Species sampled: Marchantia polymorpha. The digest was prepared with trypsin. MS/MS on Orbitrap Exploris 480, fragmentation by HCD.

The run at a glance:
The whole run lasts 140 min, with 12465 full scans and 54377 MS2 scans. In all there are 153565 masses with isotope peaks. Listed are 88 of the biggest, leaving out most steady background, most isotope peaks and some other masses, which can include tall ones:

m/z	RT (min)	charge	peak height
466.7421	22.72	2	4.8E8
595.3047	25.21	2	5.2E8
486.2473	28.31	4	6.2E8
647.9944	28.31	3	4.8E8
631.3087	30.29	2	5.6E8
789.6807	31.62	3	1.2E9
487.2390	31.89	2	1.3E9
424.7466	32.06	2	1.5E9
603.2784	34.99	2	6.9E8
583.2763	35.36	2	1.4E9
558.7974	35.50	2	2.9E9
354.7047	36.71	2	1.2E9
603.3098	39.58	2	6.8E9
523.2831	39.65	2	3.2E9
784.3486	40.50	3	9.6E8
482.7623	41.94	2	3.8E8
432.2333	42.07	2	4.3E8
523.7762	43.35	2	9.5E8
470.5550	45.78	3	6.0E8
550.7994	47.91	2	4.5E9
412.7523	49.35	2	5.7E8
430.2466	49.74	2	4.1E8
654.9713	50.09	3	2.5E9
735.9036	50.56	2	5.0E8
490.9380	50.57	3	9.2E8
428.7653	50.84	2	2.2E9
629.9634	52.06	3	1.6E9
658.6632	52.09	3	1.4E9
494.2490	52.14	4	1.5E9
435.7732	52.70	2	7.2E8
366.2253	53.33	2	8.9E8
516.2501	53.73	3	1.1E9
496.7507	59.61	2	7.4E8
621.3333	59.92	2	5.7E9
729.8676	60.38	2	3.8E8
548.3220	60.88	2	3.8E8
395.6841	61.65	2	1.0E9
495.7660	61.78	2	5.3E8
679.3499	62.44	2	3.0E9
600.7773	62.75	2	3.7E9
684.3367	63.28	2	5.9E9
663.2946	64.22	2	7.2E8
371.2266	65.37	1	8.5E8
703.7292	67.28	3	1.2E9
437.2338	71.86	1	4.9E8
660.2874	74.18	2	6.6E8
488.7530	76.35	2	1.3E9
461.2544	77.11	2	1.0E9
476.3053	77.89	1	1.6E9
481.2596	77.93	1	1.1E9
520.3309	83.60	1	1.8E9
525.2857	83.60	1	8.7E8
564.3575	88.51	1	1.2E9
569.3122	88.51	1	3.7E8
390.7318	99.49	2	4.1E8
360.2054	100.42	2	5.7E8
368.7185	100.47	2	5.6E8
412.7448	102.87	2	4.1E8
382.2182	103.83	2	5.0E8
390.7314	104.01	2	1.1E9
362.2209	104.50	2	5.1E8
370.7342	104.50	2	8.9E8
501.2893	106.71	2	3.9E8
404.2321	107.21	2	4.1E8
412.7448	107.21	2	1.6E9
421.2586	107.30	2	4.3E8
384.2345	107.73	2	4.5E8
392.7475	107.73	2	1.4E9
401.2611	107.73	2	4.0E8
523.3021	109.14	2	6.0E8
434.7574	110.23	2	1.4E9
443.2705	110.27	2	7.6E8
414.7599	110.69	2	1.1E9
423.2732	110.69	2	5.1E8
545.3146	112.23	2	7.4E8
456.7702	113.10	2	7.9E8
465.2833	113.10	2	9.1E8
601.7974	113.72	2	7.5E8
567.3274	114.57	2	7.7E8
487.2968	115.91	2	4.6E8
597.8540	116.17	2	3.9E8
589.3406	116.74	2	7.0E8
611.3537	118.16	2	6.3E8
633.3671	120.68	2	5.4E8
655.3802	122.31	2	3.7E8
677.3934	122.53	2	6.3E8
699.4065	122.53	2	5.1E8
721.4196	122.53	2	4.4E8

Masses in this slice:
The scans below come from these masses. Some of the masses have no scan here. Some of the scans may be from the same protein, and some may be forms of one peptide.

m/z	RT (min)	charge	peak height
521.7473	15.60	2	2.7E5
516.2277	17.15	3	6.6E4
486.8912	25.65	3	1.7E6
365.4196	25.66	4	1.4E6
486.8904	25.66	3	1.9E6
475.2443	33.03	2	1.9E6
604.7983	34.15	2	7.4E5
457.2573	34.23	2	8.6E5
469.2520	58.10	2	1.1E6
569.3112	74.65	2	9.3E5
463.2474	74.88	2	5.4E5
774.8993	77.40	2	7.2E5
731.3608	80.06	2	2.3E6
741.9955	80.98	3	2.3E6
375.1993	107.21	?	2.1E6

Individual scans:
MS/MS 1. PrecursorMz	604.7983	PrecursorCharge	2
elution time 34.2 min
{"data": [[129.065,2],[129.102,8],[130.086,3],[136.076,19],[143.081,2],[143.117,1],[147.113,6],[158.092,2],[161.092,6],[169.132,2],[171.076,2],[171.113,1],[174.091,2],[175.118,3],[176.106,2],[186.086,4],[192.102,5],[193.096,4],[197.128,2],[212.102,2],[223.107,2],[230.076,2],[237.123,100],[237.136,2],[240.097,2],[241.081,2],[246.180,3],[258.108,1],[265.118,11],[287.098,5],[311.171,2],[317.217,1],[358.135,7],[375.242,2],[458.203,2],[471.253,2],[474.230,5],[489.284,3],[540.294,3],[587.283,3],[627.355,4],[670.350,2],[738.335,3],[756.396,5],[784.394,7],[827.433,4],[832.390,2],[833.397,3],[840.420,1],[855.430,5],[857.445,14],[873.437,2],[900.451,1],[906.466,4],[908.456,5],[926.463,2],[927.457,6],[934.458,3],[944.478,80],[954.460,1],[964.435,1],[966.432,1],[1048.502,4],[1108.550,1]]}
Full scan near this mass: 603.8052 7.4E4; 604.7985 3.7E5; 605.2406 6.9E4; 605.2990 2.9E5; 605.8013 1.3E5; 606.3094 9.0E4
Leading candidate: TYSTERPVNAA (very high)
Marked peaks: Imm-Y = 136.076, y2-H2O = 143.081, internal NA-CO = 158.092, y2 = 161.092, internal PV-CO = 169.132, internal NA = 186.086, internal PV = 197.128, a2 = 237.123, y3-NH3 = 258.108, b2 = 265.118, internal PVN = 311.171, y5 = 471.253, internal STER = 474.230, y6 = 627.355, b6 = 738.335, y7 = 756.396, y8-NH3 = 840.420, y8 = 857.445, a8 = 906.466, y9-H2O = 926.463, y9-NH3 = 927.457, b8 = 934.458, y9 = 944.478, b9 = 1048.502

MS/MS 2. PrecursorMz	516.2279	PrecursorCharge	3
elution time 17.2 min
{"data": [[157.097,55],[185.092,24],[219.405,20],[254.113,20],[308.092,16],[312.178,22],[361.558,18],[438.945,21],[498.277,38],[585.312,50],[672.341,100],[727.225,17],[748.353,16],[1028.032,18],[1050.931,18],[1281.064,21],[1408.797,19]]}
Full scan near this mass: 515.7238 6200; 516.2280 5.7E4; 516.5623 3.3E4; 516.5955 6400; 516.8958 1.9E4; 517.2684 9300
Leading candidate: SPSASSDNESSSVHR (high)
Marked peaks: a2 = 157.097, b2 = 185.092, b3-H2O = 254.113, y2 = 312.178, y4 = 498.277, y5 = 585.312, y6 = 672.341

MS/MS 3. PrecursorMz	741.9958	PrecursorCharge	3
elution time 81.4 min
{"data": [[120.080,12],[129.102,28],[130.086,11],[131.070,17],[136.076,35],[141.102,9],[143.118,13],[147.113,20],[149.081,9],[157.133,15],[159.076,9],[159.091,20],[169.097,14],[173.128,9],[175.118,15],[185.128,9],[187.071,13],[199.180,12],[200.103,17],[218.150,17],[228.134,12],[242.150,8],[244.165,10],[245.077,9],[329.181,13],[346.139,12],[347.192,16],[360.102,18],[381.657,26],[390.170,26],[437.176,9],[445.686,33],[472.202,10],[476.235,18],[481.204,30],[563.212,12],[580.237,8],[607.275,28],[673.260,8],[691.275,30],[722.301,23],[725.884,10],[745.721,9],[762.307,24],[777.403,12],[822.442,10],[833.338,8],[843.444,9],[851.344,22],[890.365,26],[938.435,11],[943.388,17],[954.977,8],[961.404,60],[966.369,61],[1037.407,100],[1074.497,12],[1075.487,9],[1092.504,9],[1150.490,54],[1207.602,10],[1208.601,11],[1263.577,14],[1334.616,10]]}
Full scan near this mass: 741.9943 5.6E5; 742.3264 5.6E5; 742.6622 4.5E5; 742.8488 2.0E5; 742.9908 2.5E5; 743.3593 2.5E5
Leading candidate: ADTM(ox)QQAQALLADEDMEEAK (very high)
Marked peaks: y1-H2O = 129.102, y1-NH3 = 130.086, y1 = 147.113, internal AL-CO = 157.133, a2 = 159.076, internal AL = 185.128, b2 = 187.071, internal QA = 200.103, y2 = 218.150, internal DE = 245.077, y3-H2O = 329.181, y3 = 347.192, internal DED = 360.102, y4 = 476.235, b5 = 563.212, y5 = 607.275, b6-H2O = 673.260, b6 = 691.275, y6 = 722.301, b7 = 762.307, y7-H2O = 833.338, y7 = 851.344, b8 = 890.365, b9-H2O = 943.388, b9 = 961.404, y8 = 966.369, y9 = 1037.407, b10 = 1074.497, y10 = 1150.490, y11 = 1263.577, y12 = 1334.616

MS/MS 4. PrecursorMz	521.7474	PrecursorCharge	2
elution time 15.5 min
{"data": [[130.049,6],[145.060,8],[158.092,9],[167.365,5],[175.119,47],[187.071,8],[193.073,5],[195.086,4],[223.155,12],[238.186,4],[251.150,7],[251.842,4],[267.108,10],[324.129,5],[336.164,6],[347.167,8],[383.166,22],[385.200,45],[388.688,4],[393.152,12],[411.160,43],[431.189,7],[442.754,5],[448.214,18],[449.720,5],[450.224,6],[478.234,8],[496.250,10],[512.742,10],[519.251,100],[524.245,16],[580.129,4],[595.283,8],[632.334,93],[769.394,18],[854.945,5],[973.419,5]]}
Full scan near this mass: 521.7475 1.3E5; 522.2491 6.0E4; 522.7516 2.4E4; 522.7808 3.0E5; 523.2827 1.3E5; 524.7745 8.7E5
Leading candidate: SGEHLATGDR (very high)
Marked peaks: b2 = 145.060, y1-NH3 = 158.092, y1 = 175.119, internal GE = 187.071, internal HL-CO = 223.155, internal HL = 251.150, internal EH = 267.108, internal GEH = 324.129, y3 = 347.167, a4 = 383.166, y7++ = 385.200, b4-H2O = 393.152, b4 = 411.160, y4-NH3 = 431.189, y4 = 448.214, y8++ = 449.720, y8++ 13C = 450.224, y9++ = 478.234, a5 = 496.250, parent-H2O++ = 512.742, y5 = 519.251, b5 = 524.245, b6 = 595.283, y6 = 632.334, y7 = 769.394

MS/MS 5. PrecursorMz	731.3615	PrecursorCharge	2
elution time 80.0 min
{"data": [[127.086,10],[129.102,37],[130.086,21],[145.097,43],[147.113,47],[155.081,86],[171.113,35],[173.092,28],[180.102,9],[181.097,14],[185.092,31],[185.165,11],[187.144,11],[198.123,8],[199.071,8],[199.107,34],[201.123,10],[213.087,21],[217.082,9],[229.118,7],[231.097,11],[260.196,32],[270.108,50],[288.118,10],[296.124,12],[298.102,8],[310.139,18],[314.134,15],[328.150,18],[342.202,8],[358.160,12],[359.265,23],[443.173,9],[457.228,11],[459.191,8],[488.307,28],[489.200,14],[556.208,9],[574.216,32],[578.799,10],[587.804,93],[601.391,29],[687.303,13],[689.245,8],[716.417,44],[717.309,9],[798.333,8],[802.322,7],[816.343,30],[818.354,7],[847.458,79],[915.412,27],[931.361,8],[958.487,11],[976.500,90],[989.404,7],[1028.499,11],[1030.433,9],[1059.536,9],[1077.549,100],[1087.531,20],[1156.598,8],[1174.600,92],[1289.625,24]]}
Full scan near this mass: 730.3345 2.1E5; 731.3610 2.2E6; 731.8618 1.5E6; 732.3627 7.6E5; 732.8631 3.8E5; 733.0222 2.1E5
Leading candidate: ATDPTEMDIEVIK (very high)
Marked peaks: y1-H2O = 129.102, y1-NH3 = 130.086, a2 = 145.097, y1 = 147.113, b2-H2O = 155.081, internal PT-CO = 171.113, b2 = 173.092, internal PT-H2O = 181.097, internal DP-CO = 185.092, internal TD-H2O = 199.071, internal PT = 199.107, internal DI-CO = 201.123, internal DP = 213.087, internal TD = 217.082, internal DI = 229.118, internal TE = 231.097, y2 = 260.196, b3-H2O = 270.108, b3 = 288.118, internal TDP-H2O = 296.124, internal PTE-H2O = 310.139, internal TDP = 314.134, internal PTE = 328.150, internal IEV = 342.202, internal DIE = 358.160, y3 = 359.265, internal DPTE = 443.173, internal DIEV = 457.228, internal PTEM = 459.191, y4 = 488.307, internal EMDI = 489.200, internal PTEMD = 574.216, y10-H2O++ = 578.799, y10++ = 587.804, y5 = 601.391, internal PTEMDI = 687.303, y6 = 716.417, y7 = 847.458, y8-H2O = 958.487, y8 = 976.500, y9-H2O = 1059.536, y9 = 1077.549, y10-H2O = 1156.598, y10 = 1174.600, y11 = 1289.625

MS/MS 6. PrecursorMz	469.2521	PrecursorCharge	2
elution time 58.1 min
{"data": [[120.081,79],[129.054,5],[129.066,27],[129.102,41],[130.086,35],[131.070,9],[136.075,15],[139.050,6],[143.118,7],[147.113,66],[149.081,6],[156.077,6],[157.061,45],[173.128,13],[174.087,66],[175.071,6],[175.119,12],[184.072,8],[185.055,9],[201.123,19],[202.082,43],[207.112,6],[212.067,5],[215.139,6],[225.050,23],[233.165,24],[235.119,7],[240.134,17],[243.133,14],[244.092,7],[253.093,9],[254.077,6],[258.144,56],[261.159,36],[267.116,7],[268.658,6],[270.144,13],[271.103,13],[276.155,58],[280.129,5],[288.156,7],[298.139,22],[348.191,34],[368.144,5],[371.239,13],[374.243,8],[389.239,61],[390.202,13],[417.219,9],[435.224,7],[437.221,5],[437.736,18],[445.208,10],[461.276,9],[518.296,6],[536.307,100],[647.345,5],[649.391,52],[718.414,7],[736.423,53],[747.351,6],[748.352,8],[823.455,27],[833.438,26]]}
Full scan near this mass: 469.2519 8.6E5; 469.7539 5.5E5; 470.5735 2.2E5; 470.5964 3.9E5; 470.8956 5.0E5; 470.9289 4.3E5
Leading candidate: NSSLFLEK (very high)
Marked peaks: Imm-F = 120.081, y1-H2O = 129.102, y1-NH3 = 130.086, y1 = 147.113, internal SS-H2O = 157.061, internal SL-CO = 173.128, a2 = 174.087, internal SS = 175.071, b2-H2O = 184.072, b2-NH3 = 185.055, internal SL = 201.123, b2 = 202.082, internal LE-CO = 215.139, internal LF-CO = 233.165, internal LE = 243.133, y2-H2O = 258.144, internal LF = 261.159, y4++ = 268.658, internal SSL-H2O = 270.144, b3-H2O = 271.103, y2 = 276.155, internal SSL = 288.156, internal SLF = 348.191, internal LFL = 374.243, y3 = 389.239, internal FLE = 390.202, internal SSLF = 435.224, internal SLFL = 461.276, y4-H2O = 518.296, y4 = 536.307, y5 = 649.391, y6-H2O = 718.414, y6 = 736.423, y7 = 823.455

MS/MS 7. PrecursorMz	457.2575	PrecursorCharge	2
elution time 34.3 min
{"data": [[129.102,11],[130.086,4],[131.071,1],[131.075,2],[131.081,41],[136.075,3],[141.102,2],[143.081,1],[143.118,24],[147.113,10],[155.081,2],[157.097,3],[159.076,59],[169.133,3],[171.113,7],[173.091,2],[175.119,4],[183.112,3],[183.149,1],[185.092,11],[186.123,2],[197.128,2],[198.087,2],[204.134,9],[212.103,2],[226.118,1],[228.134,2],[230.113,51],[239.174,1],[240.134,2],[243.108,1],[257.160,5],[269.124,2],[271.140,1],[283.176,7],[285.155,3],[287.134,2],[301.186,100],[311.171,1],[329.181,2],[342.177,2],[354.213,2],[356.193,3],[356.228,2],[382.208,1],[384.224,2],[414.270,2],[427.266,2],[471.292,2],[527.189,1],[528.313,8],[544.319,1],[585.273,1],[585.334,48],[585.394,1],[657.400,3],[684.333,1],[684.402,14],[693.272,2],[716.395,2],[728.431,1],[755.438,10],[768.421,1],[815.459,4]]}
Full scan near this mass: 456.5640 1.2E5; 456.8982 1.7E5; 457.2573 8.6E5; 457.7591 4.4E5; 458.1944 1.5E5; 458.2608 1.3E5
Leading candidate: SAAVGGGLPGK (very high)
Marked peaks: y1-H2O = 129.102, y1-NH3 = 130.086, a2 = 131.081, internal AA = 143.081, internal AV-CO = 143.118, y1 = 147.113, internal PG = 155.081, internal VG = 157.097, b2 = 159.076, internal AV = 171.113, y2-H2O = 186.123, y2 = 204.134, b3-H2O = 212.103, internal AVG = 228.134, b3 = 230.113, internal VGGG = 271.140, y3-H2O = 283.176, internal AVGG = 285.155, y3 = 301.186, b4-H2O = 311.171, b4 = 329.181, y4 = 414.270, y5 = 471.292, y6 = 528.313, y7 = 585.334, y8 = 684.402, y9 = 755.438

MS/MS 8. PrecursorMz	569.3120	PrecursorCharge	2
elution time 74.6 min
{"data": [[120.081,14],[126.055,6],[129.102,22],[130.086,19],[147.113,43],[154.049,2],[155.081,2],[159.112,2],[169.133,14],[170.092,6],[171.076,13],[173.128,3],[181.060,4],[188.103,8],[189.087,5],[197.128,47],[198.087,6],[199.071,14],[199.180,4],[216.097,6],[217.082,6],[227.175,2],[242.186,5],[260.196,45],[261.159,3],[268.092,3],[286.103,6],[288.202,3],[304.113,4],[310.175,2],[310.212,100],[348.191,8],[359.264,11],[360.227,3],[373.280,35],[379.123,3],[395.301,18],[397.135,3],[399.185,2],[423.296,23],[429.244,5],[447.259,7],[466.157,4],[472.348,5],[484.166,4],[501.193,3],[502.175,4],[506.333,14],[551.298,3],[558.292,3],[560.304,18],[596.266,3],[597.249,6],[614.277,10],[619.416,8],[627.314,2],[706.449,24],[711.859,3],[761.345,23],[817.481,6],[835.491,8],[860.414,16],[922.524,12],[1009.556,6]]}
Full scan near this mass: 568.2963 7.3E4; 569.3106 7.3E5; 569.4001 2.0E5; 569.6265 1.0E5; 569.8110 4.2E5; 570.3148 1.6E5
Leading candidate: QSSESLFVIK (very high)
Marked peaks: Imm-F = 120.081, y1-H2O = 129.102, y1-NH3 = 130.086, y1 = 147.113, a2 = 188.103, internal SE-CO = 189.087, b2-H2O = 198.087, b2-NH3 = 199.071, b2 = 216.097, internal SE = 217.082, y2-H2O = 242.186, y2 = 260.196, internal LF = 261.159, b3-NH3 = 286.103, internal SSE = 304.113, y5++ = 310.212, internal SLF = 348.191, y3 = 359.264, internal LFV = 360.227, internal SLFV = 447.259, b5-H2O = 501.193, b5-NH3 = 502.175, y4 = 506.333, parent-H2O++ = 560.304, b6-H2O = 614.277, y5 = 619.416, y6 = 706.449, b7-H2O = 761.345, y7-H2O = 817.481, y7 = 835.491, b8-H2O = 860.414, y8 = 922.524, y9 = 1009.556

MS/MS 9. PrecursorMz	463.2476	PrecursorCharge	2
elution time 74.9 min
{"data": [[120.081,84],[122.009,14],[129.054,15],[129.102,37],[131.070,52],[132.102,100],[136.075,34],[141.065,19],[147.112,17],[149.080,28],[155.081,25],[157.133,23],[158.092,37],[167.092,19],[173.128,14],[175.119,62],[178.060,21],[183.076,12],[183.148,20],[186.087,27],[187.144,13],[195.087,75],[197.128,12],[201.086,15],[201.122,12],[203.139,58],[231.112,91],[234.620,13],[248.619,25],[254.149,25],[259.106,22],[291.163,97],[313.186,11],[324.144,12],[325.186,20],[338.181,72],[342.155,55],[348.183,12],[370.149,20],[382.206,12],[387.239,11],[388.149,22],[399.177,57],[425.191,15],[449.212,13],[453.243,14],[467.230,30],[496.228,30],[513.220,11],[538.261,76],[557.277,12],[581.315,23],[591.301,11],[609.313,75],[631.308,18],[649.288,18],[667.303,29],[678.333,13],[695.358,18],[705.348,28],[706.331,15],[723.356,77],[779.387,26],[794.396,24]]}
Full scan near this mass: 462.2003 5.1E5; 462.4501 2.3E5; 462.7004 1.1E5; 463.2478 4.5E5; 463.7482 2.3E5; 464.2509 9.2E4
Leading candidate: GHFGPINAL (very high)
Marked peaks: Imm-F = 120.081, y1 = 132.102, a2 = 167.092, b2 = 195.087, y2 = 203.139, b5++ = 248.619, b3-H2O = 324.144, internal PIN = 325.186, b3 = 342.155, internal GPIN = 382.206, b4 = 399.177, b5 = 496.228, a6 = 581.315, b6-H2O = 591.301, b6 = 609.313, a7 = 695.358, b7-H2O = 705.348, b7-NH3 = 706.331, b7 = 723.356, b8 = 794.396

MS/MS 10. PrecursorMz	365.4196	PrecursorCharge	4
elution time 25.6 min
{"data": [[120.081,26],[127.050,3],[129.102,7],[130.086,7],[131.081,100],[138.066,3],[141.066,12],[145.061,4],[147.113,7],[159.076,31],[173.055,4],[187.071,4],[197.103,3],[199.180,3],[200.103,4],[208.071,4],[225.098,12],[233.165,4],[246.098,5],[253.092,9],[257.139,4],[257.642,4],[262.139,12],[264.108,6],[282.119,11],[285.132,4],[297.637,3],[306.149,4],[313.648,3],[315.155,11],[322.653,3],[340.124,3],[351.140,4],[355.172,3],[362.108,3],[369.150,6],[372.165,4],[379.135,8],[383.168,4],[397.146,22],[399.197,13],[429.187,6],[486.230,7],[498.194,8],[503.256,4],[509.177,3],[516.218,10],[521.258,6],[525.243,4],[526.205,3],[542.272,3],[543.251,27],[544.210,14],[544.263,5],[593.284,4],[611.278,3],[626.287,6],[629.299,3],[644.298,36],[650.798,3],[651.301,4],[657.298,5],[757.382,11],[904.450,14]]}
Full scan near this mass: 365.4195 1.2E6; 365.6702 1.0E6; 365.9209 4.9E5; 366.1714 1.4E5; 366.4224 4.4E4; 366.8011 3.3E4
Leading candidate: SADGSHFITGSHDK (very high)
Marked peaks: Imm-F = 120.081, internal GS-H2O = 127.050, y1-H2O = 129.102, y1-NH3 = 130.086, a2 = 131.081, b2-H2O = 141.066, internal GS = 145.061, y1 = 147.113, b2 = 159.076, internal DG = 173.055, internal AD = 187.071, internal SH-CO = 197.103, y3++ = 200.103, internal SH = 225.098, internal HD = 253.092, internal HF-CO = 257.139, y2 = 262.139, internal GSH-H2O = 264.108, internal GSH = 282.119, internal HF = 285.132, y6-H2O++ = 313.648, y6++ = 322.653, internal SHD = 340.124, internal SHF = 372.165, internal TGSH = 383.168, internal DGSH = 397.146, y3 = 399.197, internal GSHF = 429.187, y4 = 486.230, y9++ = 521.258, y5-H2O = 525.243, y5 = 543.251, y11++ = 593.284, y6-H2O = 626.287, y6 = 644.298, y12++ = 650.798, y12++ 13C = 651.301, y7 = 757.382, y8 = 904.450

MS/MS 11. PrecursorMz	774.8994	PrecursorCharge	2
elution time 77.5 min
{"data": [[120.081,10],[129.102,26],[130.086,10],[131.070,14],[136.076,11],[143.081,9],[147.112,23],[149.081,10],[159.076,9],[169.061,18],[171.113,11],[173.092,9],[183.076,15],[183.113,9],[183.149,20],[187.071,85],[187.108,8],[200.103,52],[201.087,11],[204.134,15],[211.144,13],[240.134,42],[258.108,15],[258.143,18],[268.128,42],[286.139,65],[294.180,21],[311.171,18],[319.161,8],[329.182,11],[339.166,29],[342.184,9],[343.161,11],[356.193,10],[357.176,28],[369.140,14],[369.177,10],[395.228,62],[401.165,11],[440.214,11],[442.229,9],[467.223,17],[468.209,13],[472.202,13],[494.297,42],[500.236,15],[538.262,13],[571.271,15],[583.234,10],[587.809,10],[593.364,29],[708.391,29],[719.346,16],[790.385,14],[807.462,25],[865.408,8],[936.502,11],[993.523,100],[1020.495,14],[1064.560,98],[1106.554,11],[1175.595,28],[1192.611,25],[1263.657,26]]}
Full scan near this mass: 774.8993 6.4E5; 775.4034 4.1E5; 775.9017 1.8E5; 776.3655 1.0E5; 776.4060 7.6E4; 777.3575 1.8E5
Leading candidate: EGVAQAGEVDVVTFK (very high)
Marked peaks: Imm-F = 120.081, y1-H2O = 129.102, y1-NH3 = 130.086, y1 = 147.112, a2 = 159.076, b2-H2O = 169.061, internal VA = 171.113, b2 = 187.071, internal AQ = 200.103, internal AGE = 258.108, a3 = 258.143, b3-H2O = 268.128, b3 = 286.139, y2 = 294.180, a4 = 329.182, b4-H2O = 339.166, internal GVAQ = 356.193, b4 = 357.176, y3 = 395.228, internal GEVD = 401.165, b5-H2O = 467.223, b5-NH3 = 468.209, y4 = 494.297, b6-H2O = 538.262, y11-H2O++ = 587.809, y5 = 593.364, y6 = 708.391, y7 = 807.462, y8 = 936.502, y9 = 993.523, y10 = 1064.560, y11-NH3 = 1175.595, y11 = 1192.611, y12 = 1263.657

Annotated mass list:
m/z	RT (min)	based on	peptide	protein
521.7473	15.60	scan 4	SGEHLATGDR	Serine/threonine-protein phosphatase 2A 55 kDa regulatory subunit B (A0A176WPA0)
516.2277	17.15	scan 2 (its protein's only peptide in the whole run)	SPSASSDNESSSVHR	SM/Sec1-family protein (A0AAF6BPN0) (rests on one peptide)
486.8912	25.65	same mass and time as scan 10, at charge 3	SADGSHFITGSHDK	Eukaryotic translation initiation factor 3 subunit I (A0A176VZ51)
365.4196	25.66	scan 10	SADGSHFITGSHDK	Eukaryotic translation initiation factor 3 subunit I (A0A176VZ51)
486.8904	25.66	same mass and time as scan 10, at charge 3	SADGSHFITGSHDK	Eukaryotic translation initiation factor 3 subunit I (A0A176VZ51)
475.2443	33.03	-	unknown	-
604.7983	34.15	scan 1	TYSTERPVNAA	Eukaryotic translation initiation factor 3 subunit I (A0A176VZ51)
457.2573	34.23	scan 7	SAAVGGGLPGK	MI domain-containing protein (A0A176VVE9)
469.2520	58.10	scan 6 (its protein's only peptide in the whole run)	NSSLFLEK	Uncharacterized protein (A0A176VFL1) (rests on one peptide)
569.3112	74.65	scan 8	QSSESLFVIK	Eukaryotic translation initiation factor 3 subunit I (A0A176VZ51)
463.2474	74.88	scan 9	GHFGPINAL	Eukaryotic translation initiation factor 3 subunit I (A0A176VZ51)
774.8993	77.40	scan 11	EGVAQAGEVDVVTFK	MI domain-containing protein (A0A176VVE9)
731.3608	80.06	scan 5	ATDPTEMDIEVIK	ADF-H domain-containing protein (A0A176VEX0)
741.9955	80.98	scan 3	ADTM(ox)QQAQALLADEDMEEAK	dynamin GTPase (A0A176WGT2)
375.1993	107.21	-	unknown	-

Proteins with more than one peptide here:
- Scans 1, 8, 9 and 10: 4 peptides of Eukaryotic translation initiation factor 3 subunit I (AXG93_4022s1010, A0A176VZ51). These scans cover residues 134-143, 200-213, 228-238 and 286-294 of its 326 residues.
- Scans 7 and 11: 2 peptides of MI domain-containing protein (AXG93_4343s1630, A0A176VVE9). These scans cover residues 47-57 and 408-422 of its 711 residues.